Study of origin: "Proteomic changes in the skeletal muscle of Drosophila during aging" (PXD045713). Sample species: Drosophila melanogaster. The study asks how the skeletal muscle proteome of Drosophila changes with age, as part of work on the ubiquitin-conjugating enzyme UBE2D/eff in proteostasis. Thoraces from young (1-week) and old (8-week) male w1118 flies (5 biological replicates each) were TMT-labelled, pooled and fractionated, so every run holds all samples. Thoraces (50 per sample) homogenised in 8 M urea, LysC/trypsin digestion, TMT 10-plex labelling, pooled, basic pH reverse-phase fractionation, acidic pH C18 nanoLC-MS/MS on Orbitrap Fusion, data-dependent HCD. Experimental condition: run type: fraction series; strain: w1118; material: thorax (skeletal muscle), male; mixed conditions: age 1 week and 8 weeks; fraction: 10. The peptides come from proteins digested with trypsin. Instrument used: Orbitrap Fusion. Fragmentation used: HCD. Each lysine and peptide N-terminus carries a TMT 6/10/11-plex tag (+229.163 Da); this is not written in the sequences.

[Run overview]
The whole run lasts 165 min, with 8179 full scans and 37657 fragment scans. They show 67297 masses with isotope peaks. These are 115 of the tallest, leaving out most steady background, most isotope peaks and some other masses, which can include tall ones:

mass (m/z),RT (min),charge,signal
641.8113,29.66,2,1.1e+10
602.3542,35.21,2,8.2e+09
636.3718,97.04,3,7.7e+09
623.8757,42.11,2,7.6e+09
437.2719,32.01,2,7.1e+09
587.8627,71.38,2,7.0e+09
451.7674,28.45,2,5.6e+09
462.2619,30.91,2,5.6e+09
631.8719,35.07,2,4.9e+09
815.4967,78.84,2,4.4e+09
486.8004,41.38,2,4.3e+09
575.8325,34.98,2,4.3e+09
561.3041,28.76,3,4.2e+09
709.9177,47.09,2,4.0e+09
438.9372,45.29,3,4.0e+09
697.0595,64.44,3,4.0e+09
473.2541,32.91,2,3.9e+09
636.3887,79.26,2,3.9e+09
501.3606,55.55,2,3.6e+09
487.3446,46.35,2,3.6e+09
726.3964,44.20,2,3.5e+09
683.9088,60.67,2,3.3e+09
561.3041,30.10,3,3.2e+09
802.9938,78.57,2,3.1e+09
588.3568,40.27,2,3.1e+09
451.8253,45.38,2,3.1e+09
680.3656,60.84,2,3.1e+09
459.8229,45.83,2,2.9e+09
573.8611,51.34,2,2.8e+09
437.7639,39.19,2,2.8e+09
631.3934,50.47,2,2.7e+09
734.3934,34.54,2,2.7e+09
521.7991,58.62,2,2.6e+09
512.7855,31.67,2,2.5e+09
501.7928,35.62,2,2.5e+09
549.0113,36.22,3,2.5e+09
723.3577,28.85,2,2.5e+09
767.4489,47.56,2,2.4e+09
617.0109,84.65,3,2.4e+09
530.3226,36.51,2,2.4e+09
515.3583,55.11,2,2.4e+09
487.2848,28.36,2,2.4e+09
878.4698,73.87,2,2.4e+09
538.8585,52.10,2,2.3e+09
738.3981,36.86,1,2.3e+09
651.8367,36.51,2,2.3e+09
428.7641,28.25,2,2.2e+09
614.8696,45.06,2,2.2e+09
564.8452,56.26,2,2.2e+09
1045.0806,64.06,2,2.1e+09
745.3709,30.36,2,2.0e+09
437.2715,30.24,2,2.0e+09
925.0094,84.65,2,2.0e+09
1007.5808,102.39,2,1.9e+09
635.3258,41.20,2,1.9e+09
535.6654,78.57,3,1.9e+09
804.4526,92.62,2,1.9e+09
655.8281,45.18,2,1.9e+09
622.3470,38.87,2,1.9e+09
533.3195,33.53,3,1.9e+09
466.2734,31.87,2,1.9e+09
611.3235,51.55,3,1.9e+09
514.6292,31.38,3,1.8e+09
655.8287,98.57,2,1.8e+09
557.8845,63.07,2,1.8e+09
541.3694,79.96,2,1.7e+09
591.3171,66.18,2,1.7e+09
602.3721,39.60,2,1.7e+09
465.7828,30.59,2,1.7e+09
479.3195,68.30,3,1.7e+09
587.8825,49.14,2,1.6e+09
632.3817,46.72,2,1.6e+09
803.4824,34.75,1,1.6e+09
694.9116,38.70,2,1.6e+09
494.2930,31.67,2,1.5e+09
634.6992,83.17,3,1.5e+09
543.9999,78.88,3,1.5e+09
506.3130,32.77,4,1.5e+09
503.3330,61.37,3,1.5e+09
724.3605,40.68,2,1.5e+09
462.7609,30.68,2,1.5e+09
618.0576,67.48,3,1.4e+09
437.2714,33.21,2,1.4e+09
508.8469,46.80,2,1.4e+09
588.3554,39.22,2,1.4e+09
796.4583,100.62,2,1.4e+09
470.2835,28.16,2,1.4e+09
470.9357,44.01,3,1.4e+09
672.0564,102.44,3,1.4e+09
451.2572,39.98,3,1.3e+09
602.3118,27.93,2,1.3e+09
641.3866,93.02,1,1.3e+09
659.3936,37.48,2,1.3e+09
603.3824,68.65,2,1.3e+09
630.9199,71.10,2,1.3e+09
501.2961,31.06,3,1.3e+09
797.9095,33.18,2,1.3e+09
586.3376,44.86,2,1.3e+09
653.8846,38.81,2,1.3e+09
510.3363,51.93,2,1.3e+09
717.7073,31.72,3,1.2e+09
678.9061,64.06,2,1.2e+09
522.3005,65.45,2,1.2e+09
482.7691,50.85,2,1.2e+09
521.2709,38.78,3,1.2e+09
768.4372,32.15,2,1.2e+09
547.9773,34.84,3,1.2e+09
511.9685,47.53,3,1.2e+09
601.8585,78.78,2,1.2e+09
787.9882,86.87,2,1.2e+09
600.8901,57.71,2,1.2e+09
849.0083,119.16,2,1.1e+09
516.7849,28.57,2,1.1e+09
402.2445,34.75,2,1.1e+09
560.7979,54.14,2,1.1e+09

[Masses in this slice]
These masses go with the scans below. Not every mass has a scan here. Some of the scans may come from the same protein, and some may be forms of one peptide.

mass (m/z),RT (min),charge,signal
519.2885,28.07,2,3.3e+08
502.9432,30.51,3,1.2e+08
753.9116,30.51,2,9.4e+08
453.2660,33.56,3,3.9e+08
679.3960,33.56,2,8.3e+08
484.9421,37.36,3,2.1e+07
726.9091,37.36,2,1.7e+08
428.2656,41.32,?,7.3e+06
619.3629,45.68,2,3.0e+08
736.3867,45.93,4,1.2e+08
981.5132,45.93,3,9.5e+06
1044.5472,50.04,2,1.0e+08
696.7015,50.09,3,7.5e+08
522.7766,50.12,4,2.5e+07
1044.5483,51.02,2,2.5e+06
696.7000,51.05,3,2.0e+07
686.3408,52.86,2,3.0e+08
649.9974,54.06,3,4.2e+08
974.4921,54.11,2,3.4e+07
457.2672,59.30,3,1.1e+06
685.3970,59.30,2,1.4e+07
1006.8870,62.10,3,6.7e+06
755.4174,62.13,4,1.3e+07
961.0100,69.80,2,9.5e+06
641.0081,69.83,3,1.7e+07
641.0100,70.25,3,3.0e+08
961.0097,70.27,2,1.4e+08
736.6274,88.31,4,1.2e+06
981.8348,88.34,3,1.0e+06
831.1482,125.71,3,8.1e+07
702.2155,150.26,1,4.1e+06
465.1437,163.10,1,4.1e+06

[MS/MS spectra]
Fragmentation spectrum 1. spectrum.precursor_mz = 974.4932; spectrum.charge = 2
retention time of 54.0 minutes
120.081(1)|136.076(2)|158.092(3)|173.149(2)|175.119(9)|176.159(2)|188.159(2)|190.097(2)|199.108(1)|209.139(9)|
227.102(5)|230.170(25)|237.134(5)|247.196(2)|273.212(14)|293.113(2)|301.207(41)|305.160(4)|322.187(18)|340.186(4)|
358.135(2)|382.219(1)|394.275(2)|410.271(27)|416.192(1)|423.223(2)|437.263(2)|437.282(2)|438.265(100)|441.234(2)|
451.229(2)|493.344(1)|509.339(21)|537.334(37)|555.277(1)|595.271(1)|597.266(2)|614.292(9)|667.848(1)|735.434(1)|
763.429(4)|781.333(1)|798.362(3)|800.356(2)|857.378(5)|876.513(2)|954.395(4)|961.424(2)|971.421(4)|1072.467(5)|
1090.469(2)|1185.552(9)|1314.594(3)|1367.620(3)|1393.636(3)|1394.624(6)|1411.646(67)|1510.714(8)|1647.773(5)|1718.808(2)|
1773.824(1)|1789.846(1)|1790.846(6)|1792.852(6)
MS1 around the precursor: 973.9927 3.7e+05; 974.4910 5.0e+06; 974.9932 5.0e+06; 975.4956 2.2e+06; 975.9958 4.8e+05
Fragment annotation:
ion	m/z
y1	175.12
y2	322.19
y3	451.23
y4	614.29
y6	800.36
y7	857.38
y8	971.42
y9	1072.47
y10	1185.55
y11	1314.59
y12	1411.65
y13	1510.71
y14	1647.77
b1	301.21
b2	438.27
b3	537.33
b5	763.43
b6	876.51
b11 2+	667.85
y1-NH3	158.09
y2-NH3	305.16
y4-NH3	597.27
y8-NH3	954.40
y12-H2O	1393.64
y12-NH3	1394.62
a1	273.21
a2	410.27
a3	509.34
a5	735.43
int. PE-CO	199.11
int. HV-CO	209.14
int. PE	227.10
int. HV	237.13
int. EY	293.11
int. PEL	340.19
int. NGGE	358.14
int. PELT	441.23
int. PELTN	555.28
immonium F	120.08
immonium Y	136.08
intact tag	230.17
Call: AHVPELTNGGEYEFR 99%
From: Bent, isoform I (bt, L0MN91)

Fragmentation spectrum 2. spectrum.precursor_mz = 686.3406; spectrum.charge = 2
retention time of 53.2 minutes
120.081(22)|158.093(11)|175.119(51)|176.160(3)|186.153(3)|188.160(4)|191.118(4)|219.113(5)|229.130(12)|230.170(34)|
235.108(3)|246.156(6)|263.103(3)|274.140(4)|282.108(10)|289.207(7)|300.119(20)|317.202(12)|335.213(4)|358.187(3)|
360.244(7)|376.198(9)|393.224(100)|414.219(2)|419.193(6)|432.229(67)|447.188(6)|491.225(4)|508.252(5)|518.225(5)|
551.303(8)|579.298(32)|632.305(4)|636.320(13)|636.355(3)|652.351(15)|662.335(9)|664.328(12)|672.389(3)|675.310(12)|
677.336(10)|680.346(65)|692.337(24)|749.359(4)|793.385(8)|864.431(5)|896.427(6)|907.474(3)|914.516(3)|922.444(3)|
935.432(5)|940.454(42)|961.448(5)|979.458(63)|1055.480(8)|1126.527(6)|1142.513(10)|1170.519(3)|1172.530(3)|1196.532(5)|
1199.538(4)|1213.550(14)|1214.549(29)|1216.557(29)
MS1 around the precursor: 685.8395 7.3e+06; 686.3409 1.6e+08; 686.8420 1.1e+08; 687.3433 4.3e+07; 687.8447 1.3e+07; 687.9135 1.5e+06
Fragment annotation:
ion	m/z
y1	175.12
y2	246.16
y3	393.22
y4	508.25
y6	692.34
y7	793.39
y8	940.45
y9	1055.48
b1	317.20
b2	432.23
b3	579.30
b4	680.35
b6	864.43
b7	979.46
b8	1126.53
y1-NH3	158.09
y2-NH3	229.13
y3-NH3	376.20
y4-NH3	491.23
y6-NH3	675.31
y8-H2O	922.44
b2-H2O	414.22
b4-H2O	662.34
b7-H2O	961.45
a1	289.21
a3	551.30
a4	652.35
p-H2O 2+	677.34
int. FA-CO	191.12
int. FA	219.11
int. DF-CO	235.11
int. DF	263.10
int. PSD-H2O	282.11
int. PSD	300.12
int. PSDF	447.19
int. PSDFA	518.23
immonium F	120.08
intact tag	230.17
Call: SDFTPSDFAR 99%
From: Bent, isoform I (bt, L0MN91)

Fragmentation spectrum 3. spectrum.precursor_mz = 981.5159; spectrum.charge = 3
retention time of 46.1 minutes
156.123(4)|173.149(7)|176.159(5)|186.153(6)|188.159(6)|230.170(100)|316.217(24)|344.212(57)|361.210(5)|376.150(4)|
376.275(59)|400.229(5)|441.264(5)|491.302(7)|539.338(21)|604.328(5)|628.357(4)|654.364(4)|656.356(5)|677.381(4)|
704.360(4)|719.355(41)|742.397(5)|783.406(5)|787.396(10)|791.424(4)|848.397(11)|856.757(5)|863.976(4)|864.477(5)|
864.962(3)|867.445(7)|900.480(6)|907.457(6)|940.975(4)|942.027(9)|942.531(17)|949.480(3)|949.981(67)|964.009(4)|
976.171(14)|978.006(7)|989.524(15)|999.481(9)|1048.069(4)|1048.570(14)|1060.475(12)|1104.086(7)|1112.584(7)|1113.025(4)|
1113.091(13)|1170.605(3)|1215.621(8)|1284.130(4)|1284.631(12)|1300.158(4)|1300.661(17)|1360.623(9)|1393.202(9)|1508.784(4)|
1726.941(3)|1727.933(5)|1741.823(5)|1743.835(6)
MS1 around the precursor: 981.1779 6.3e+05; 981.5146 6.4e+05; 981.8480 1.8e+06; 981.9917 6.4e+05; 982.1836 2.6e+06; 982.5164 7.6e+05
Fragment annotation:
ion	m/z
y1	376.28
y2	491.30
y3	677.38
y4	791.42
y6	989.52
y8	1215.62
y11	1726.94
y11 2+	863.98
y12 2+	942.03
y14 2+	1048.07
y15 2+	1112.58
y18 2+	1300.16
b1	344.21
b2	441.26
b3	604.33
b4	719.36
b5	848.40
b7	1060.48
b18 2+	1284.13
y15-NH3 2+	1104.09
a1	316.22
int. PYD	376.15
intact tag	230.17
y11 2+ iso1	864.48
y12 2+ iso1	942.53
y15 2+ iso1	1113.09
b18 2+ iso1	1284.63
y11 iso1	1727.93
Call: NPYDEPDRPGKPEPTNWDK 99%
From: Bent, isoform I (bt, L0MN91)

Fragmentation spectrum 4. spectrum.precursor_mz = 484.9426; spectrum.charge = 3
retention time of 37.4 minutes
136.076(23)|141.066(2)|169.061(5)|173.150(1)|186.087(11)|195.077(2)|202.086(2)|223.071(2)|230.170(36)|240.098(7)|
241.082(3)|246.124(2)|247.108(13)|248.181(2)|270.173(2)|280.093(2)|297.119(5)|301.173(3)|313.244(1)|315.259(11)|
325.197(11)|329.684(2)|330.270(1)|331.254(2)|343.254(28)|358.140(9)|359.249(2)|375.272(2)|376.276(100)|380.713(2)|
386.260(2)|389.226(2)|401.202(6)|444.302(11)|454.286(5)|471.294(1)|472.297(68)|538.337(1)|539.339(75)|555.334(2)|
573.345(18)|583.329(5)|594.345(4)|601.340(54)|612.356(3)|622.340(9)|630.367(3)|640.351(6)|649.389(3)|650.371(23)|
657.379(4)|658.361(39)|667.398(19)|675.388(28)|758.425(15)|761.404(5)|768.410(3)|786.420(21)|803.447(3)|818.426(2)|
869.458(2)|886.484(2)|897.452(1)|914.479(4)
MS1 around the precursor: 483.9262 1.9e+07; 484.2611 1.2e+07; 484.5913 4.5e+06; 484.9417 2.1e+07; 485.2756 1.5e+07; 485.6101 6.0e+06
Fragment annotation:
ion	m/z
y1	376.28
y2	539.34
y2 2+	270.17
y3	667.40
b1	343.25
b2	472.30
b3	601.34
b4	658.36
b5	786.42
b6	914.48
y1-NH3	359.25
y3-H2O	649.39
y3-NH3	650.37
b2-H2O	454.29
b3-H2O	583.33
b4-H2O	640.35
b5-H2O	768.41
b6-NH3	897.45
a1	315.26
a2	444.30
a3	573.35
a4	630.37
a5	758.43
a6	886.48
int. GQ	186.09
immonium Y	136.08
intact tag	230.17
Call: LEEGQQYK 99%
From: Bent, isoform I (bt, L0MN91)

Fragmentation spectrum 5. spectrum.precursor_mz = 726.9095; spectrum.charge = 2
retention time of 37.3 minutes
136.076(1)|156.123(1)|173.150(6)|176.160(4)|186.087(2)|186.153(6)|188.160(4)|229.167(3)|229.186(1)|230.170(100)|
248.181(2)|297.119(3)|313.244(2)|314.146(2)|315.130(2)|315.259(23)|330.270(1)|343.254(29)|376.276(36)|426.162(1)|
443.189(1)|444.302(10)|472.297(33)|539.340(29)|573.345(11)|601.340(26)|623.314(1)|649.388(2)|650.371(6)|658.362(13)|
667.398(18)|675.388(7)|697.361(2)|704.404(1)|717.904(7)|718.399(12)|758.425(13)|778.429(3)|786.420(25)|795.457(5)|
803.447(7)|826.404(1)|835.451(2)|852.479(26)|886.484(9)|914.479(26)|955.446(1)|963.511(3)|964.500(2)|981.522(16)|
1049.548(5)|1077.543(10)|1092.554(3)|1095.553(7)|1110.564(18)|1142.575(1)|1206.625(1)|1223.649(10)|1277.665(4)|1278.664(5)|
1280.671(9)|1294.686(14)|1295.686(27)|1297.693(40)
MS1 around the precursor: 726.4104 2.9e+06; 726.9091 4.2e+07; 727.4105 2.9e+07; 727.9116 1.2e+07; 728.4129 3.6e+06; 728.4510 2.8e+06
Same neutral mass as scan 4, in a different charge state and at about the same time. Recurring here: that scan's b2, b3, b4, b5, b6, y1, y2 and y3.
Fragment annotation:
ion	m/z
y1	376.28
y2	539.34
y3	667.40
y4	795.46
y5	852.48
y6	981.52
y7	1110.56
b1	343.25
b2	472.30
b3	601.34
b4	658.36
b5	786.42
b6	914.48
b7	1077.54
y3-H2O	649.39
y3-NH3	650.37
y4-NH3	778.43
y5-NH3	835.45
y6-H2O	963.51
y6-NH3	964.50
y7-H2O	1092.55
a1	315.26
a2	444.30
a3	573.35
a5	758.43
a6	886.48
a7	1049.55
p-H2O 2+	717.90
p-NH3 2+	718.40
int. GQ	186.09
int. EGQ-H2O	297.12
int. GQQ	314.15
int. EGQ	315.13
int. EGQQ	443.19
immonium Y	136.08
intact tag	230.17
Call: LEEGQQYK 99%
From: Bent, isoform I (bt, L0MN91)

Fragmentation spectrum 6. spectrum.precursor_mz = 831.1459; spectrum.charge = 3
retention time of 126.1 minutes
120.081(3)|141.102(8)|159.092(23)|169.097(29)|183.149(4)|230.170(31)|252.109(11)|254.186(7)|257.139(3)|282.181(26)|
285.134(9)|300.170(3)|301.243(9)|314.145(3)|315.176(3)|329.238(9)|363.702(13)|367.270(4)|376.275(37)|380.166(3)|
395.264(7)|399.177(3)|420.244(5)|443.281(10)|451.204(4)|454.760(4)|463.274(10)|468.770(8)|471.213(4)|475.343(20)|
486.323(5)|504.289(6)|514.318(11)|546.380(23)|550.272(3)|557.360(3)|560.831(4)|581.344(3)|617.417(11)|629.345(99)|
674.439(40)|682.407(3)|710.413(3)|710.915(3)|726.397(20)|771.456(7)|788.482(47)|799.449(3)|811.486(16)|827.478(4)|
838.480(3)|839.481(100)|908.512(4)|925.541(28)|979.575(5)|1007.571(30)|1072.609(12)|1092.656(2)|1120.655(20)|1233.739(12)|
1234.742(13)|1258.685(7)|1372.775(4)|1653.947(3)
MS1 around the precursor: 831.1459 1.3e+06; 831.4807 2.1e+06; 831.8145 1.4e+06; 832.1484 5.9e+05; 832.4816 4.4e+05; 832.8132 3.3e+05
Fragment annotation:
ion	m/z
y1	376.28
y2	475.34
y3	546.38
y4	617.42
y5	674.44
y6	788.48
y7	925.54
y7 2+	463.27
y8	1072.61
y9	1258.69
b1	329.24
b2	443.28
b3	514.32
b4	629.35
b5	726.40
b6	839.48
b8	1007.57
b9	1120.66
b10	1233.74
y6-NH3	771.46
y7-NH3	908.51
y7-NH3 2+	454.76
a1	301.24
a3	486.32
a6	811.49
a8	979.58
a9	1092.66
int. PA-CO	141.10
int. PA	169.10
int. HN	252.11
int. FH-CO	257.14
int. IPA	282.18
int. FH	285.13
int. IW	300.17
int. NGAA	314.15
int. HNGA	380.17
int. IPAI	395.26
int. FHN	399.18
int. WFH	471.21
int. PAIIW	581.34
immonium F	120.08
immonium W	159.09
intact tag	230.17
b10 iso1	1234.74
Call: VNADPIPAIIWFHNGAAVK 99%
From: Bent, isoform I (bt, L0MN91)

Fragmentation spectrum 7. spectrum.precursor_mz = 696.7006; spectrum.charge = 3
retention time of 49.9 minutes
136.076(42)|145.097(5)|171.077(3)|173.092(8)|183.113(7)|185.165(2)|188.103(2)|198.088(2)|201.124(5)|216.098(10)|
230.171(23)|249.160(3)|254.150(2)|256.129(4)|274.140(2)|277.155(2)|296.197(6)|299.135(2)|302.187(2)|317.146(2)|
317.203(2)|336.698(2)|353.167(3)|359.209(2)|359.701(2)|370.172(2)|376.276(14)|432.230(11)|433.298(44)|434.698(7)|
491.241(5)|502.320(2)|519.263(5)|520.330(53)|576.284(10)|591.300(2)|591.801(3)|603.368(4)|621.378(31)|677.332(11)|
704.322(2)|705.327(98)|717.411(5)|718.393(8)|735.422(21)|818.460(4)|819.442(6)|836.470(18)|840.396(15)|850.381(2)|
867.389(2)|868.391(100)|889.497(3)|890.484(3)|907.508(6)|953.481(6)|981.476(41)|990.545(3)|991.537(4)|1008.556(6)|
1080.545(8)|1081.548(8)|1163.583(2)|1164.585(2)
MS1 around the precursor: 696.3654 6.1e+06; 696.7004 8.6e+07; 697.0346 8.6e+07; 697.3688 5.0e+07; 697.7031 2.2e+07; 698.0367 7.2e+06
Fragment annotation:
ion	m/z
y1	376.28
y2	433.30
y3	520.33
y4	621.38
y5	735.42
y6	836.47
y7	907.51
y8	1008.56
y15 3+	591.30
b1	317.20
b2	432.23
b3	519.26
b4	576.28
b5	705.33
b6	868.39
b7	981.48
b8	1080.55
y3-H2O	502.32
y4-H2O	603.37
y4-H2O 2+	302.19
y5-H2O	717.41
y5-NH3	718.39
y5-H2O 2+	359.21
y5-NH3 2+	359.70
y6-H2O	818.46
y6-NH3	819.44
y7-H2O	889.50
y7-NH3	890.48
y8-H2O	990.55
y8-NH3	991.54
b6-H2O	850.38
b9-H2O	1163.58
a5	677.33
a6	840.40
a7	953.48
int. TA-CO	145.10
int. TA	173.09
int. VT-H2O	183.11
int. TN-CO	188.10
int. TN-H2O	198.09
int. VT	201.12
int. TN	216.10
int. YL-CO	249.16
int. TAT-H2O	256.13
int. TAT	274.14
int. YL	277.16
int. TNT-H2O	299.14
int. TNT	317.15
immonium Y	136.08
intact tag	230.17
b8 iso1	1081.55
b9-H2O iso1	1164.59
Call: SDSGEYLVTATNTSGK 99%
From: Bent, isoform I (bt, L0MN91)

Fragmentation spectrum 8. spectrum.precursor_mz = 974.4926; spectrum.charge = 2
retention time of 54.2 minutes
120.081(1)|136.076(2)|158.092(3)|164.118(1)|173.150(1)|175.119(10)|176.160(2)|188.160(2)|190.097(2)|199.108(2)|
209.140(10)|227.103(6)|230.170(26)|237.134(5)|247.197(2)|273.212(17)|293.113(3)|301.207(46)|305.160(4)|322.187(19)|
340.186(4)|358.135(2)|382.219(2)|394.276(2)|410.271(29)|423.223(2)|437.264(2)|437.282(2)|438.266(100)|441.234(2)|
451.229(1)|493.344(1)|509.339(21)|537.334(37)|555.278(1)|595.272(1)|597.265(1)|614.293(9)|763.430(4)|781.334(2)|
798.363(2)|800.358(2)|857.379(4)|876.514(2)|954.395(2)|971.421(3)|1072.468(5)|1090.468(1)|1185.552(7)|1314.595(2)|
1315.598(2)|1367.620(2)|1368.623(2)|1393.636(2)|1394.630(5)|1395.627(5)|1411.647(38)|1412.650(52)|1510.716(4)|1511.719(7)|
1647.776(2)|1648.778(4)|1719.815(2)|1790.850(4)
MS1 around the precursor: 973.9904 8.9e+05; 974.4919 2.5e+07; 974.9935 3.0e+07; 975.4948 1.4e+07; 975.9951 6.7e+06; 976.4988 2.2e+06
The same precursor as scan 1 and at about the same time. Recurring here: that scan's y7, y8, y9, y10, y11, y12, y13 and y14.
Fragment annotation:
ion	m/z
y1	175.12
y2	322.19
y3	451.23
y4	614.29
y6	800.36
y7	857.38
y8	971.42
y9	1072.47
y10	1185.55
y11	1314.60
y12	1411.65
y13	1510.72
y14	1647.78
b1	301.21
b2	438.27
b3	537.33
b5	763.43
b6	876.51
y1-NH3	158.09
y2-NH3	305.16
y4-NH3	597.27
y8-NH3	954.40
y12-H2O	1393.64
y12-NH3	1394.63
a1	273.21
a2	410.27
a3	509.34
int. PE-CO	199.11
int. HV-CO	209.14
int. PE	227.10
int. HV	237.13
int. EY	293.11
int. PEL	340.19
int. NGGE	358.14
int. PELT	441.23
int. PELTN	555.28
immonium F	120.08
immonium Y	136.08
intact tag	230.17
y11 iso1	1315.60
y12-NH3 iso1	1395.63
y12 iso1	1412.65
y13 iso1	1511.72
Call: AHVPELTNGGEYEFR 99%
From: Bent, isoform I (bt, L0MN91)

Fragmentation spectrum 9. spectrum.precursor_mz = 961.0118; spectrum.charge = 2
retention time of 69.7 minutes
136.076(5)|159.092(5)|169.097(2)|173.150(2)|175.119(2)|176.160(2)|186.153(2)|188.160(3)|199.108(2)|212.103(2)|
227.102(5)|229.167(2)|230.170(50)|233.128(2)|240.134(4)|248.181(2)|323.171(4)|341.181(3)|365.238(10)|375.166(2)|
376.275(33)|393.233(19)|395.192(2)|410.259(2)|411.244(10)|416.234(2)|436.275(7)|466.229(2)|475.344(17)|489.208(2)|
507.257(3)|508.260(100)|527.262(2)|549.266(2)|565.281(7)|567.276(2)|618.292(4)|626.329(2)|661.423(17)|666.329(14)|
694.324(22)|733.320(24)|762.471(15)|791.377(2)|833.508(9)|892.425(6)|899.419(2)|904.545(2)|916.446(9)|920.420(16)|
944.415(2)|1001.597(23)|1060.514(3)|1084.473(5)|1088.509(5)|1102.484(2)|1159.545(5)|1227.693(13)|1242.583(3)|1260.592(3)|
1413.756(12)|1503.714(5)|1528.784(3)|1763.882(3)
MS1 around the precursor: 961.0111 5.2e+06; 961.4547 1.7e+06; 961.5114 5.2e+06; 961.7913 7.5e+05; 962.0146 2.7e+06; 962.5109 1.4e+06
Fragment annotation:
ion	m/z
y1	376.28
y2	475.34
y3	661.42
y4	762.47
y5	833.51
y6	904.55
y7	1001.60
y9	1227.69
y11	1413.76
y12	1528.78
b1	393.23
b2	508.26
b3	565.28
b4	694.32
b5	791.38
b6	920.42
b8	1088.51
b9	1159.55
b10	1260.59
b10-H2O	1242.58
a1	365.24
a4	666.33
a6	892.43
a8	1060.51
int. PA	169.10
int. EP-CO	199.11
int. EP	227.10
int. PAA	240.13
int. PAAT	341.18
int. PEPA	395.19
int. PEPAA	466.23
int. PAATW	527.26
int. PEPAAT	567.28
int. PAATWV	626.33
immonium Y	136.08
immonium W	159.09
intact tag	230.17
Call: YDGEPEPAATWVK 99%
From: Bent, isoform I (bt, L0MN91)
Probably co-isolated: ADSDDPNASYIPYNNVPMGATHFR/3 at m/z 961.12, with y1 175.12, b2 416.23, b4 618.29, b5 733.32, y8 916.45, b7 944.42, b9 1102.48, y13 1503.71

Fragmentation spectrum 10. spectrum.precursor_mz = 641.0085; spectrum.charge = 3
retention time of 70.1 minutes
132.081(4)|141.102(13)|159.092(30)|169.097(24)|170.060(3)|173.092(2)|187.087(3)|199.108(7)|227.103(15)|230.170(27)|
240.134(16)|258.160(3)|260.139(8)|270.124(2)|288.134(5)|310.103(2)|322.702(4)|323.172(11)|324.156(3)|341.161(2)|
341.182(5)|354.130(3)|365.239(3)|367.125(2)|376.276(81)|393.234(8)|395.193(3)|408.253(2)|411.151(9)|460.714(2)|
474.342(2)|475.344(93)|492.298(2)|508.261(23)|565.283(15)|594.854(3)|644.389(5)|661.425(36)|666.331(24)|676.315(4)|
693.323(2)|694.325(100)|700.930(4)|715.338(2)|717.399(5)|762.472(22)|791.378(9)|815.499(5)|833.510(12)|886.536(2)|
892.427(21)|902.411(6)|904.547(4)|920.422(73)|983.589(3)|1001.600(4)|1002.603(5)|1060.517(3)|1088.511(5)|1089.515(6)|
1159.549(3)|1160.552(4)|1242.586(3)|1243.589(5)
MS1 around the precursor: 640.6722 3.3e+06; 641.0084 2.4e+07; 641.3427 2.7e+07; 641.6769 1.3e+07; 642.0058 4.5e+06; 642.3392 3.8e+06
The same neutral mass as scan 9, in a different charge state and at about the same time. Shared peaks include scan 9's b9, y1, y2, y3, y4, y5, y6 and y7.
Fragment annotation:
ion	m/z
y1	376.28
y2	475.34
y3	661.43
y4	762.47
y5	833.51
y6	904.55
y7	1001.60
b1	393.23
b2	508.26
b3	565.28
b4	694.33
b5	791.38
b6	920.42
b8	1088.51
b9	1159.55
y3-NH3 2+	322.70
y5-H2O	815.50
y5-H2O 2+	408.25
y6-H2O	886.54
y7-H2O	983.59
y7-H2O 2+	492.30
b4-H2O	676.32
b6-H2O	902.41
b10-H2O	1242.59
a1	365.24
a4	666.33
a6	892.43
a8	1060.52
int. PA-CO	141.10
int. PA	169.10
int. AT	173.09
int. EP-CO	199.11
int. EP	227.10
int. PAA	240.13
int. TW-CO	260.14
int. TW-H2O	270.12
int. TW	288.13
int. PEP	324.16
int. PAAT	341.18
int. PEPA	395.19
immonium W	159.09
intact tag	230.17
y7 iso1	1002.60
b8 iso1	1089.52
b9 iso1	1160.55
Call: YDGEPEPAATWVK 99%
From: Bent, isoform I (bt, L0MN91)

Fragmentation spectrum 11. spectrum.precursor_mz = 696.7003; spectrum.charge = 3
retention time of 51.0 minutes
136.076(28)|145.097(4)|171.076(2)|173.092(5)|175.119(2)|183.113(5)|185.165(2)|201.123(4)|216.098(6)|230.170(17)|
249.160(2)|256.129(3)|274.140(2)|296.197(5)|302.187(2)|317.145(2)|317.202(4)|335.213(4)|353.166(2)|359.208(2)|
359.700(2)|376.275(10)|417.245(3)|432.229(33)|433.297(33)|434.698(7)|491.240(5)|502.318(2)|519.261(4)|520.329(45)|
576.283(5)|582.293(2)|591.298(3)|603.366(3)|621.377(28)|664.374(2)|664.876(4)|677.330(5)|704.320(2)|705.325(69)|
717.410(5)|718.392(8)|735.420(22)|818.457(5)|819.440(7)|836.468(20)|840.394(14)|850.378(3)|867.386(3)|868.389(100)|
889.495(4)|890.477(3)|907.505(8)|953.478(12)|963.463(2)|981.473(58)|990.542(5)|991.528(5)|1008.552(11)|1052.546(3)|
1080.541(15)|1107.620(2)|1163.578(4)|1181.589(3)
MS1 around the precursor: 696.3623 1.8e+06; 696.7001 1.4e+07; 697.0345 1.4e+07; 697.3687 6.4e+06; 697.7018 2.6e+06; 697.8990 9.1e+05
The same precursor as scan 7. Shared peaks include that scan's y2, y3, y4, y5, y6, y7, y8 and y15 3+.
Fragment annotation:
ion	m/z
y1	376.28
y2	433.30
y3	520.33
y4	621.38
y5	735.42
y6	836.47
y7	907.51
y8	1008.55
y9	1107.62
y15 3+	591.30
b1	317.20
b2	432.23
b3	519.26
b4	576.28
b5	705.33
b6	868.39
b7	981.47
b8	1080.54
b9	1181.59
y3-H2O	502.32
y4-H2O	603.37
y4-H2O 2+	302.19
y5-H2O	717.41
y5-NH3	718.39
y5-H2O 2+	359.21
y5-NH3 2+	359.70
y6-H2O	818.46
y6-NH3	819.44
y7-H2O	889.50
y7-NH3	890.48
y8-H2O	990.54
y8-NH3	991.53
b6-H2O	850.38
b7-H2O	963.46
b9-H2O	1163.58
a5	677.33
a6	840.39
a7	953.48
a8	1052.55
int. TA-CO	145.10
int. TA	173.09
int. VT-H2O	183.11
int. VT	201.12
int. TN	216.10
int. TAT-H2O	256.13
int. TAT	274.14
int. TNT	317.15
immonium Y	136.08
intact tag	230.17
Call: SDSGEYLVTATNTSGK 99%
From: Bent, isoform I (bt, L0MN91)

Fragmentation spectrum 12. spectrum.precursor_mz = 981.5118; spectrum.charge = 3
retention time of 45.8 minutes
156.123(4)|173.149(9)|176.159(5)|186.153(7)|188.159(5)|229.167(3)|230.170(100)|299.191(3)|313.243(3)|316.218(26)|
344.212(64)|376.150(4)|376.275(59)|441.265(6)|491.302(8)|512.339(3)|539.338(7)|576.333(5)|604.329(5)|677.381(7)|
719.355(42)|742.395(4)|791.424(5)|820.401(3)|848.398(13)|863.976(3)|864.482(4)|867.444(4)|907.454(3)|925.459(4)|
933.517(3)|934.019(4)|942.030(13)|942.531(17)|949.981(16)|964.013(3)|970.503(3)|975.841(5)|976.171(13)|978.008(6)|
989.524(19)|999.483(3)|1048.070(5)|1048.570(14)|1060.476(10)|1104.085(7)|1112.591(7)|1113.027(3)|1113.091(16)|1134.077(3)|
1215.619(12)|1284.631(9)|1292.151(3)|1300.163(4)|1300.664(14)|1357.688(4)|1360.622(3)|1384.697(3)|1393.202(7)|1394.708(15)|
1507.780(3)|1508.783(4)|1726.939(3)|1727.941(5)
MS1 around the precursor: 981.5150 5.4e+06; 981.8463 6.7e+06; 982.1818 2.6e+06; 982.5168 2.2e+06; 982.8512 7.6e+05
The same precursor as scan 3 and at about the same time. The peaks in common include that scan's y6, y8, y11, y11 2+, y12 2+, y14 2+, y15 2+ and y18 2+.
Fragment annotation:
ion	m/z
y1	376.28
y2	491.30
y3	677.38
y4	791.42
y6	989.52
y8	1215.62
y11	1726.94
y11 2+	863.98
y12 2+	942.03
y14 2+	1048.07
y15 2+	1112.59
y18 2+	1300.16
b1	344.21
b2	441.27
b3	604.33
b4	719.36
b5	848.40
b7	1060.48
y12-NH3 2+	933.52
y15-NH3 2+	1104.09
a1	316.22
a3	576.33
a5	820.40
p-NH3 3+	975.84
int. PYD	376.15
int. PGK	512.34
intact tag	230.17
y11 2+ iso1	864.48
y12-NH3 2+ iso1	934.02
y12 2+ iso1	942.53
p-NH3 3+ iso1	976.17
y15 2+ iso1	1113.09
y11 iso1	1727.94
Call: NPYDEPDRPGKPEPTNWDK 99%
From: Bent, isoform I (bt, L0MN91)

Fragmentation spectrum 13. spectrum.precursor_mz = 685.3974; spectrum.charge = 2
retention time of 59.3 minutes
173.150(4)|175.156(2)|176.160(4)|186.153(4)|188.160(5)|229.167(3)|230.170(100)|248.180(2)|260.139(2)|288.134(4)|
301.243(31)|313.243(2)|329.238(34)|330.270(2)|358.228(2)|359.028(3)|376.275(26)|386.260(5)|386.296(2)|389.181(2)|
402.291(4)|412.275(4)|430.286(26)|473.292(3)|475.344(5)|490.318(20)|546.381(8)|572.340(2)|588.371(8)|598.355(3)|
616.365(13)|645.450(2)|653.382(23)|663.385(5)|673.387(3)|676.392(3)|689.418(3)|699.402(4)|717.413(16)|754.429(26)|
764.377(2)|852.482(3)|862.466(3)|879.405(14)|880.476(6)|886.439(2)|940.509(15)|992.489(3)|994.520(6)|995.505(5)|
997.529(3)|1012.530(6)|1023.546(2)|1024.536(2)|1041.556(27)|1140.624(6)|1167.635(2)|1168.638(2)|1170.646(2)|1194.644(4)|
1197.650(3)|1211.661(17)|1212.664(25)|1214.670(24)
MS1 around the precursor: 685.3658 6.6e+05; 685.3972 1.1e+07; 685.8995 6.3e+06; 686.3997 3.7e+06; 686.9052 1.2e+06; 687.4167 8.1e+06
Fragment annotation:
ion	m/z
y1	376.28
y2	490.32
y3	653.38
y4	754.43
y5	940.51
y6	1041.56
b1	329.24
b2	430.29
b3	616.37
b4	717.41
b5	880.48
b6	994.52
y2-NH3	473.29
y6-H2O	1023.55
y6-NH3	1024.54
b2-H2O	412.28
b3-H2O	598.36
b4-H2O	699.40
b5-H2O	862.47
a1	301.24
a2	402.29
a3	588.37
a4	689.42
a5	852.48
p-H2O 2+	676.39
int. TW-CO	260.14
int. TW	288.13
int. TWT	389.18
intact tag	230.17
Call: VTWTYNK 99%
From: Bent, isoform I (bt, L0MN91)

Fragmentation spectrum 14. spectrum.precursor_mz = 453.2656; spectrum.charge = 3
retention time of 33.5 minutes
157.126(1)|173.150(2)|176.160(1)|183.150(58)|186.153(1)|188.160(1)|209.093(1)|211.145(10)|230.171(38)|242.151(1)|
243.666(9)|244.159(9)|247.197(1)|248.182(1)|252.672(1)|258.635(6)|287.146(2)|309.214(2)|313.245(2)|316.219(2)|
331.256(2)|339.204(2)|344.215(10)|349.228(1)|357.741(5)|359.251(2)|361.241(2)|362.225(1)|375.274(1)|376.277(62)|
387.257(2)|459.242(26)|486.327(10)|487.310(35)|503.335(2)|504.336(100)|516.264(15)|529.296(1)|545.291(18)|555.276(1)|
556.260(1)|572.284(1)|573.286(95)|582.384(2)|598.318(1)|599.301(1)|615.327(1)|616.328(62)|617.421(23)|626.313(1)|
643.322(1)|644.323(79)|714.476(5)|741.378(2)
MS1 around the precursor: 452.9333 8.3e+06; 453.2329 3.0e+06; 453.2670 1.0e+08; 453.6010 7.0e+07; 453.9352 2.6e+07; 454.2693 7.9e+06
Fragment annotation:
ion	m/z
y1	376.28
y2	504.34
y2 2+	252.67
y3	617.42
y3 2+	309.21
y4	714.48
y4 2+	357.74
b1	344.22
b2	459.24
b3	516.26
b4	573.29
b5	644.32
b6	741.38
y1-NH3	359.25
y2-H2O	486.33
y2-NH3	487.31
y2-NH3 2+	244.16
y4-NH3 2+	349.23
b4-H2O	555.28
b4-NH3	556.26
b5-H2O	626.31
a1	316.22
a4	545.29
a5	616.33
int. PI-CO	183.15
int. PI	211.15
int. IQ	242.15
int. PIQ	339.20
intact tag	230.17
Call: NDGGAPIQK 99%
From: Bent, isoform I (bt, L0MN91)

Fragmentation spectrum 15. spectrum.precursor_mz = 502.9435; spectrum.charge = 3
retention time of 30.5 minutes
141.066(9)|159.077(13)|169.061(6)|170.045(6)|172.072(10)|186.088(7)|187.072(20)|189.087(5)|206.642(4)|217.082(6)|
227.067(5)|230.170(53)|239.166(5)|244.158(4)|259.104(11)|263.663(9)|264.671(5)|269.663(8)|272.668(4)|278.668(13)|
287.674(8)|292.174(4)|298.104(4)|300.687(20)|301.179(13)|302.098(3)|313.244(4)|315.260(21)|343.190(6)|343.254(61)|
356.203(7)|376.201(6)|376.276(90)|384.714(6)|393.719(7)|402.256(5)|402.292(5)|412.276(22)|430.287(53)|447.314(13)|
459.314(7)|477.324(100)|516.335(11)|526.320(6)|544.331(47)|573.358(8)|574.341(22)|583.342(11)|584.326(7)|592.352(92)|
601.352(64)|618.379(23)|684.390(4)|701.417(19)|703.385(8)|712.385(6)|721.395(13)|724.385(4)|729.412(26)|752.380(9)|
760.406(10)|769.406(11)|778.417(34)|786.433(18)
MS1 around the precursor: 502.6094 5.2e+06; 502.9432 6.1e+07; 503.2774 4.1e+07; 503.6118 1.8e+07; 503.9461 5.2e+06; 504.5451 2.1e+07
Fragment annotation:
ion	m/z
y1	376.28
y2	477.32
y2 2+	239.17
y3	592.35
y4	721.40
y5	778.42
b1	343.25
b2	430.29
b3	544.33
b4	601.35
b5	729.41
b6	786.43
y2-H2O	459.31
y3-H2O	574.34
y3-H2O 2+	287.67
y4-H2O	703.39
y5-H2O	760.41
b2-H2O	412.28
b3-H2O	526.32
b4-H2O	583.34
b4-NH3	584.33
b5-NH3	712.39
b6-NH3	769.41
a1	315.26
a2	402.29
a3	516.34
a4	573.36
a5	701.42
int. GE-CO	159.08
int. GE-H2O	169.06
int. NG	172.07
int. GQ	186.09
int. GE	187.07
int. DT-CO	189.09
int. DT	217.08
int. SNG	259.10
int. GED	302.10
intact tag	230.17
Call: ISNGQGEDTK 99%
From: Bent, isoform I (bt, L0MN91)

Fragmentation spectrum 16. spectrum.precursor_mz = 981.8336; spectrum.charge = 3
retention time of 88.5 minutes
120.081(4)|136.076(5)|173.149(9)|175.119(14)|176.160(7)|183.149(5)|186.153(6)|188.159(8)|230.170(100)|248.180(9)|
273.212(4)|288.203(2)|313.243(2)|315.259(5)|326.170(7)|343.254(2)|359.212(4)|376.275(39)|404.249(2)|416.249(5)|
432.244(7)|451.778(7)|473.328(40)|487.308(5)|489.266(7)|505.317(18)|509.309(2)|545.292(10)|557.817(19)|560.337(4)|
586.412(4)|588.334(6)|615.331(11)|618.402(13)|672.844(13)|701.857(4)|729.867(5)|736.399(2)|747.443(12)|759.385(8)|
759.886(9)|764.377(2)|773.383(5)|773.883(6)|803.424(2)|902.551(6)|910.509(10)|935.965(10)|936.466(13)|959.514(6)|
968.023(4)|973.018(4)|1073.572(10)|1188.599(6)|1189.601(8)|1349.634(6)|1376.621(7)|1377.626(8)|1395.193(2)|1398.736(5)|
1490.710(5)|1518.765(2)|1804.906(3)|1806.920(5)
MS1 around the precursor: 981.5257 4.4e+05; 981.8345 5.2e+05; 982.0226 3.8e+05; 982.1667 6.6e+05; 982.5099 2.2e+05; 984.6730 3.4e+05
Fragment annotation:
ion	m/z
y1	376.28
y2	505.32
y3	618.40
y4	747.44
y5	910.51
y6	1073.57
y7	1188.60
y9	1398.74
b1	416.25
b2	545.29
b3	902.55
b3 2+	451.78
b5 2+	557.82
b6 2+	615.33
b7 2+	672.84
b9 2+	729.87
b10 2+	773.38
b13 2+	935.97
y2-H2O	487.31
b10-H2O 2+	764.38
int. PID	326.17
immonium Y	136.08
intact tag	230.17
b10 2+ iso1	773.88
b13 2+ iso1	936.47
y7 iso1	1189.60
Call: WEKPDDDGGSPIDYYEIEK 99%
From: Bent, isoform I (bt, L0MN91)

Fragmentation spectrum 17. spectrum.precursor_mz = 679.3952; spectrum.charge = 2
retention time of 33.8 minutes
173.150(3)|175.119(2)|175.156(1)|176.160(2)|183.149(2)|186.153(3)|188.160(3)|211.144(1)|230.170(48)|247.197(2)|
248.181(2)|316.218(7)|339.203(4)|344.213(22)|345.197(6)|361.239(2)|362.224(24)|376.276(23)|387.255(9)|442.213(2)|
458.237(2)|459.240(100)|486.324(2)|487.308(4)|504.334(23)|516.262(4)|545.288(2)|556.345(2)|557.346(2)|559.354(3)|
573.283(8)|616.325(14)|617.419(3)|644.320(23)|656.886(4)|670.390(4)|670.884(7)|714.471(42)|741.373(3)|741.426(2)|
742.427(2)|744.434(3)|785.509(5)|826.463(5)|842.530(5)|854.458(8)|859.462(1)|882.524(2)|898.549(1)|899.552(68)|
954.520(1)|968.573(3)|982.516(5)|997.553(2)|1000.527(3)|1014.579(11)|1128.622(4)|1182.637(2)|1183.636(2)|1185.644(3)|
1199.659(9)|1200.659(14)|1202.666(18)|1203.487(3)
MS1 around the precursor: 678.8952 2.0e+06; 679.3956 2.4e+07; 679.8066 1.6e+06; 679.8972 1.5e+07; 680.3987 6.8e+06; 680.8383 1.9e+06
The same neutral mass as scan 14, at another charge and at about the same time. Recurring here: that scan's b3, b4, b5, b6, y1, y2, y3 and y4.
Fragment annotation:
ion	m/z
y1	376.28
y2	504.33
y3	617.42
y4	714.47
y5	785.51
y6	842.53
y7	899.55
y8	1014.58
b1	344.21
b2	459.24
b3	516.26
b4	573.28
b5	644.32
b6	741.37
b7	854.46
b8	982.52
y2-H2O	486.32
y2-NH3	487.31
y7-NH3	882.52
y8-NH3	997.55
b2-NH3	442.21
a1	316.22
a4	545.29
a5	616.33
a7	826.46
a8	954.52
p-H2O 2+	670.39
p-NH3 2+	670.88
int. PI-CO	183.15
int. PI	211.14
int. PIQ	339.20
intact tag	230.17
Call: NDGGAPIQK 99%
From: Bent, isoform I (bt, L0MN91)

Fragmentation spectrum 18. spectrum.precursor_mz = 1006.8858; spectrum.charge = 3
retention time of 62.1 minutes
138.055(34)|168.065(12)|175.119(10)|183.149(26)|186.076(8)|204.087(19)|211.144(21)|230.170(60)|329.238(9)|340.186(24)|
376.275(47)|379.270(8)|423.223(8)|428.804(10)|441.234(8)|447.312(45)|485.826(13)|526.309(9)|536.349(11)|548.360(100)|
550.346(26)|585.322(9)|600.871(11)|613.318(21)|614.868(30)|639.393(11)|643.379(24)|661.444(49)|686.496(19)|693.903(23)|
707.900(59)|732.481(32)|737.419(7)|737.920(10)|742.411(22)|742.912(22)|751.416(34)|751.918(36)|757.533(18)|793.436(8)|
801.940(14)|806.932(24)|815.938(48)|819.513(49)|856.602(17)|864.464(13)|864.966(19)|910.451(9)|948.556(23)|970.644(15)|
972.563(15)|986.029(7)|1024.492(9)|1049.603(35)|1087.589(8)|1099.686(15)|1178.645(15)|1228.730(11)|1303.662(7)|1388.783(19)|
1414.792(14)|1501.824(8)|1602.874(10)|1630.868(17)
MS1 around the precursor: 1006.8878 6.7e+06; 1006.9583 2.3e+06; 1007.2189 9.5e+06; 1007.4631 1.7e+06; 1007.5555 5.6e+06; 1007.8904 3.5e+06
Fragment annotation:
ion	m/z
y1	376.28
y2	447.31
y3	548.36
y4	661.44
y5	732.48
y6	819.51
y7	948.56
y8	1049.60
y9	1178.65
y11	1388.78
b1	329.24
b2	686.50
b3	757.53
b3 2+	379.27
b4	856.60
b4 2+	428.80
b5	970.64
b5 2+	485.83
b6	1099.69
b6 2+	550.35
b7	1228.73
b7 2+	614.87
b8 2+	643.38
b9	1414.79
b9 2+	707.90
b10	1501.82
b10 2+	751.42
b11	1630.87
b11 2+	815.94
b12 2+	864.46
b10-H2O 2+	742.41
b11-H2O 2+	806.93
a11	1602.87
int. PL-CO	183.15
int. PL	211.14
int. EPL	340.19
int. PLET	441.23
intact tag	230.17
b10-H2O 2+ iso1	742.91
b10 2+ iso1	751.92
b12 2+ iso1	864.97
Call: VKAVNEEGESEPLETESAITAK 99%
From: Bent, isoform I (bt, L0MN91)

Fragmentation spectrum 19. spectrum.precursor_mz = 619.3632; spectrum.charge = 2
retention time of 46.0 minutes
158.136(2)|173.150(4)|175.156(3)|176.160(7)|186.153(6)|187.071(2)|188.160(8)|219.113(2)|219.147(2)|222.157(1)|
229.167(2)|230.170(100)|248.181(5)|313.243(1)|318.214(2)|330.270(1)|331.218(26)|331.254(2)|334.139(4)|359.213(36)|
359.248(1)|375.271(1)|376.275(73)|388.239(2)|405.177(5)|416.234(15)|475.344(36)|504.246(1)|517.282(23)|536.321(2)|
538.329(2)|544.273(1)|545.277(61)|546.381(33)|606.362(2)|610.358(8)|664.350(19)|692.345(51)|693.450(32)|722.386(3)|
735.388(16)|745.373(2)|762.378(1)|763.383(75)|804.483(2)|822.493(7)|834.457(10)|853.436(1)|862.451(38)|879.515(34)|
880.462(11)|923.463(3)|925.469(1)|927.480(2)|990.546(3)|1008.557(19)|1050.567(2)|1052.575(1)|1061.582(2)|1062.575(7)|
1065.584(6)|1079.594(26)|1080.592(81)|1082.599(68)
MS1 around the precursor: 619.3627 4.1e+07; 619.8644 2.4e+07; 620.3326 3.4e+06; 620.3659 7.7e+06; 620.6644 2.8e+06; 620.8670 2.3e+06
Fragment annotation:
ion	m/z
y1	376.28
y2	475.34
y3	546.38
y4	693.45
y5	822.49
y6	879.52
b1	359.21
b2	416.23
b3	545.28
b4	692.35
b5	763.38
b6	862.45
y1-NH3	359.25
y5-H2O	804.48
b5-H2O	745.37
a1	331.22
a2	388.24
a3	517.28
a4	664.35
a5	735.39
a6	834.46
p-H2O 2+	610.36
int. GE	187.07
int. FA	219.11
int. GEF	334.14
int. GEFA	405.18
intact tag	230.17
Call: EGEFAVK 99%
From: Bent, isoform I (bt, L0MN91)

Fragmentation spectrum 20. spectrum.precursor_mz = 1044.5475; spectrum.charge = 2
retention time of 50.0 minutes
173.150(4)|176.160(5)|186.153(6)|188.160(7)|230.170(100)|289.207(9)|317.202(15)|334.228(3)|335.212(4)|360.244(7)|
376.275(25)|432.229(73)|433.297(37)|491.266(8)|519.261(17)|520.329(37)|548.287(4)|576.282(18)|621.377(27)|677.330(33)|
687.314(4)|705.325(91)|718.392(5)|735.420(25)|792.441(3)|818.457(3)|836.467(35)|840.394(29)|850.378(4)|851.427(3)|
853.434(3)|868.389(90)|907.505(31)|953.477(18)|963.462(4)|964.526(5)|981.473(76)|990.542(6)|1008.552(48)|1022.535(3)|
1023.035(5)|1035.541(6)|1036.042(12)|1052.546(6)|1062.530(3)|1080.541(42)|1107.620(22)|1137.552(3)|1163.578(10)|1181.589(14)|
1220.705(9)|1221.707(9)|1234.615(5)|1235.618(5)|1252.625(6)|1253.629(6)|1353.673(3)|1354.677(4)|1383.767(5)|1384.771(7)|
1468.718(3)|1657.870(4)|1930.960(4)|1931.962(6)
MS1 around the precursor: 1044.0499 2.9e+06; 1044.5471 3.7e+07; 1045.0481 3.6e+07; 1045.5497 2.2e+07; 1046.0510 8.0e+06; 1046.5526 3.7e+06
The same neutral mass as scan 7, in a different charge state and at about the same time. Recurring here: scan 7's y1, y2, y3, y4, y5, y6, y7 and y8.
Fragment annotation:
ion	m/z
y1	376.28
y2	433.30
y3	520.33
y4	621.38
y5	735.42
y6	836.47
y7	907.51
y8	1008.55
y9	1107.62
y10	1220.71
y11	1383.77
b1	317.20
b2	432.23
b3	519.26
b4	576.28
b5	705.33
b6	868.39
b7	981.47
b8	1080.54
b9	1181.59
b10	1252.63
b11	1353.67
y5-NH3	718.39
y6-H2O	818.46
y8-H2O	990.54
b5-H2O	687.31
b6-H2O	850.38
b7-H2O	963.46
b8-H2O	1062.53
b9-H2O	1163.58
b10-H2O	1234.62
a1	289.21
a3	491.27
a4	548.29
a5	677.33
a6	840.39
a7	953.48
a8	1052.55
p-H2O 2+	1035.54
p-NH3 2+	1036.04
intact tag	230.17
y10 iso1	1221.71
b10-H2O iso1	1235.62
b10 iso1	1253.63
b11 iso1	1354.68
y11 iso1	1384.77
Call: SDSGEYLVTATNTSGK 99%
From: Bent, isoform I (bt, L0MN91)

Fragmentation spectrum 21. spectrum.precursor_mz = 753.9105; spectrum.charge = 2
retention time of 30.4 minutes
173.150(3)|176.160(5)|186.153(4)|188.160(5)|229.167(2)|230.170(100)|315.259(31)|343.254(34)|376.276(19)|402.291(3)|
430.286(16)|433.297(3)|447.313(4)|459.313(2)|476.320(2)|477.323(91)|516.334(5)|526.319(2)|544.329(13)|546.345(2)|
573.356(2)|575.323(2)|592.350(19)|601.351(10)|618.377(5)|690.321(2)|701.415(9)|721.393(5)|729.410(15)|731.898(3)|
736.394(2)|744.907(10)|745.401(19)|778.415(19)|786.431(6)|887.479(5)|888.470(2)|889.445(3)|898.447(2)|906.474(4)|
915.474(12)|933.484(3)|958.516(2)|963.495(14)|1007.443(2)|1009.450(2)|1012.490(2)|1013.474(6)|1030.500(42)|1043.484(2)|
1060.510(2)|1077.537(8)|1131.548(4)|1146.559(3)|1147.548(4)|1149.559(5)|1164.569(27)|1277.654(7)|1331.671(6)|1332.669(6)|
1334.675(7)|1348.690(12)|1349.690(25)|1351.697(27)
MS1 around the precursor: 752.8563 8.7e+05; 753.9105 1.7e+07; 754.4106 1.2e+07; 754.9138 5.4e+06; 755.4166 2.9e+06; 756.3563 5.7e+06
Same neutral mass as scan 15, at another charge and at about the same time. Shared peaks include scan 15's b4, b5, b6, y1, y2, y3, y4 and y5.
Fragment annotation:
ion	m/z
y1	376.28
y2	477.32
y3	592.35
y4	721.39
y5	778.42
y6	906.47
y7	963.50
y8	1077.54
y9	1164.57
b1	343.25
b2	430.29
b3	544.33
b4	601.35
b5	729.41
b6	786.43
b7	915.47
b8	1030.50
b9	1131.55
y2-H2O	459.31
y3-NH3	575.32
y6-H2O	888.47
y6-NH3	889.45
y8-NH3	1060.51
y9-H2O	1146.56
y9-NH3	1147.55
b3-H2O	526.32
b7-NH3	898.45
b8-H2O	1012.49
b8-NH3	1013.47
a1	315.26
a2	402.29
a3	516.33
a4	573.36
a5	701.42
a7	887.48
p-H2O 2+	744.91
p-NH3 2+	745.40
intact tag	230.17
Call: ISNGQGEDTK 99%
From: Bent, isoform I (bt, L0MN91)

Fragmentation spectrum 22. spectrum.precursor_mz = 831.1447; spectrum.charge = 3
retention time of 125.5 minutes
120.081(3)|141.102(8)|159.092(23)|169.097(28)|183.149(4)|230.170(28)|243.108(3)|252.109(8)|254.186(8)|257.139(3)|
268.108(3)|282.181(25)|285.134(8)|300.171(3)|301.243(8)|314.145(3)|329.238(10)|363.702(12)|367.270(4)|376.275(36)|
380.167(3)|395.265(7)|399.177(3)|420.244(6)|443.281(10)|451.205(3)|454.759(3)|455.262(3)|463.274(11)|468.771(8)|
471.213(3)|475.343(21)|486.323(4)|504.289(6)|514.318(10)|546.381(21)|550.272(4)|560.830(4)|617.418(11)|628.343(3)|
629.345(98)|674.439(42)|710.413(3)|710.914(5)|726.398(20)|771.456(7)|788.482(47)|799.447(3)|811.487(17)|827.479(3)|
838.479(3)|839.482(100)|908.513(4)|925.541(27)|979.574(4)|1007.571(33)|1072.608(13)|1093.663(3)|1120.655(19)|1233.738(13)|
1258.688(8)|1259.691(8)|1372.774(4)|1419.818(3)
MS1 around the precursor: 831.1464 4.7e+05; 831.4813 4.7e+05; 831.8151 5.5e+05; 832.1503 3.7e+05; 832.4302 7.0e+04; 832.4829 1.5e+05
The same precursor as scan 6. Recurring here: scan 6's y3, y4, y5, y6, y7, y7 2+, y8 and y9.
Fragment annotation:
ion	m/z
y1	376.28
y2	475.34
y3	546.38
y4	617.42
y5	674.44
y6	788.48
y7	925.54
y7 2+	463.27
y8	1072.61
y9	1258.69
b1	329.24
b2	443.28
b3	514.32
b4	629.35
b5	726.40
b6	839.48
b8	1007.57
b9	1120.66
b10	1233.74
b11	1419.82
y6-NH3	771.46
y7-NH3	908.51
y7-NH3 2+	454.76
a1	301.24
a3	486.32
a6	811.49
a8	979.57
int. PA-CO	141.10
int. PA	169.10
int. NGA	243.11
int. HN	252.11
int. FH-CO	257.14
int. IPA	282.18
int. FH	285.13
int. IW	300.17
int. NGAA	314.15
int. HNGA	380.17
int. IPAI	395.27
int. FHN	399.18
int. WFH	471.21
immonium F	120.08
immonium W	159.09
intact tag	230.17
y7-NH3 2+ iso1	455.26
y9 iso1	1259.69
Call: VNADPIPAIIWFHNGAAVK 99%
From: Bent, isoform I (bt, L0MN91)

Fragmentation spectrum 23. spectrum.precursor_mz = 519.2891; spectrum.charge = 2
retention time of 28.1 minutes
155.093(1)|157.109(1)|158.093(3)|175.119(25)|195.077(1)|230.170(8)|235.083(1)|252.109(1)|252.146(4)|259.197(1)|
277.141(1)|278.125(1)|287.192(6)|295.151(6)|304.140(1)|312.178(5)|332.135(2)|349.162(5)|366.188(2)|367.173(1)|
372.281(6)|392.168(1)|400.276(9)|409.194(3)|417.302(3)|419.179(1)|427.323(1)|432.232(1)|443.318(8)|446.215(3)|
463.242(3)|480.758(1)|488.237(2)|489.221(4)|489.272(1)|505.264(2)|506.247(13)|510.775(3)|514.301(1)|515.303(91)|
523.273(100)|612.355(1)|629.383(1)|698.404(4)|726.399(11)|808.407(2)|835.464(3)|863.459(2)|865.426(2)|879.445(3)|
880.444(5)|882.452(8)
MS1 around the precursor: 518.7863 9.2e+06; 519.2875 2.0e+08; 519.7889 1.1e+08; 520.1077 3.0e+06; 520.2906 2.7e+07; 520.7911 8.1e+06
Fragment annotation:
ion	m/z
y1	175.12
y2	312.18
y4	523.27
b1	287.19
b2	400.28
b3	515.30
b4	612.36
b5	726.40
b6	863.46
b6 2+	432.23
y1-H2O	157.11
y1-NH3	158.09
y2-NH3	295.15
y3-NH3	409.19
y4-H2O	505.26
y4-NH3	506.25
a1	259.20
a2	372.28
a5	698.40
a6	835.46
p-NH3 2+	510.78
int. NH	252.11
int. PNH	349.16
intact tag	230.17
Call: GLDPNHR 99%
From: Bent, isoform I (bt, L0MN91)

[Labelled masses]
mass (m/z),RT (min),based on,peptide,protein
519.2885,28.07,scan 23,GLDPNHR,"Bent, isoform I (L0MN91)"
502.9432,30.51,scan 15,ISNGQGEDTK,"Bent, isoform I (L0MN91)"
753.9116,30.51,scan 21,ISNGQGEDTK,"Bent, isoform I (L0MN91)"
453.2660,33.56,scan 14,NDGGAPIQK,"Bent, isoform I (L0MN91)"
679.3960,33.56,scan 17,NDGGAPIQK,"Bent, isoform I (L0MN91)"
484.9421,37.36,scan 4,LEEGQQYK,"Bent, isoform I (L0MN91)"
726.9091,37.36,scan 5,LEEGQQYK,"Bent, isoform I (L0MN91)"
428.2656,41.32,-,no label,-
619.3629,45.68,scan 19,EGEFAVK,"Bent, isoform I (L0MN91)"
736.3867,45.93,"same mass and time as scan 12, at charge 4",NPYDEPDRPGKPEPTNWDK,"Bent, isoform I (L0MN91)"
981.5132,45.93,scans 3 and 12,NPYDEPDRPGKPEPTNWDK,"Bent, isoform I (L0MN91)"
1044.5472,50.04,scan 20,SDSGEYLVTATNTSGK,"Bent, isoform I (L0MN91)"
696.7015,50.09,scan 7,SDSGEYLVTATNTSGK,"Bent, isoform I (L0MN91)"
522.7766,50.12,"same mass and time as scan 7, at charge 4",SDSGEYLVTATNTSGK,"Bent, isoform I (L0MN91)"
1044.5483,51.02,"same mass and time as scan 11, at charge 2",SDSGEYLVTATNTSGK,"Bent, isoform I (L0MN91)"
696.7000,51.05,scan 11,SDSGEYLVTATNTSGK,"Bent, isoform I (L0MN91)"
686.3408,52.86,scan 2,SDFTPSDFAR,"Bent, isoform I (L0MN91)"
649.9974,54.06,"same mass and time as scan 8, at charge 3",AHVPELTNGGEYEFR,"Bent, isoform I (L0MN91)"
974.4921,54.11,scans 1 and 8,AHVPELTNGGEYEFR,"Bent, isoform I (L0MN91)"
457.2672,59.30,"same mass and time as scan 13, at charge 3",VTWTYNK,"Bent, isoform I (L0MN91)"
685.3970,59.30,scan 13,VTWTYNK,"Bent, isoform I (L0MN91)"
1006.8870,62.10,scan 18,VKAVNEEGESEPLETESAITAK,"Bent, isoform I (L0MN91)"
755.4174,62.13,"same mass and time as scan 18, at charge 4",VKAVNEEGESEPLETESAITAK,"Bent, isoform I (L0MN91)"
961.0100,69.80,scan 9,YDGEPEPAATWVK,"Bent, isoform I (L0MN91)"
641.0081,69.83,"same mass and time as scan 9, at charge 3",YDGEPEPAATWVK,"Bent, isoform I (L0MN91)"
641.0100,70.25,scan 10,YDGEPEPAATWVK,"Bent, isoform I (L0MN91)"
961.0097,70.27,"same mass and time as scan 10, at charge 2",YDGEPEPAATWVK,"Bent, isoform I (L0MN91)"
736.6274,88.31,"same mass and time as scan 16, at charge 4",WEKPDDDGGSPIDYYEIEK,"Bent, isoform I (L0MN91)"
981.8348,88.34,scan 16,WEKPDDDGGSPIDYYEIEK,"Bent, isoform I (L0MN91)"
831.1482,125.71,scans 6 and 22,VNADPIPAIIWFHNGAAVK,"Bent, isoform I (L0MN91)"
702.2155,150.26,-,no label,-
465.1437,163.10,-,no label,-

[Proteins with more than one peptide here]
- Scans 1, 2, 3, 4, 5, 6, 7, 8, 9, 10, 11, 12, 13, 14, 15, 16, 17, 18, 19, 20, 21, 22 and 23: 14 peptides of Bent, isoform I (bt, L0MN91). These scans cover residues 145-163, 698-704, 1153-1162, 2014-2023, 2261-2273, 2759-2767, 3293-3299, 3304-3325, 3395-3402, 3548-3566, 3622-3640, 3760-3766, 4684-4699 and 5461-5475 of its 8866 residues.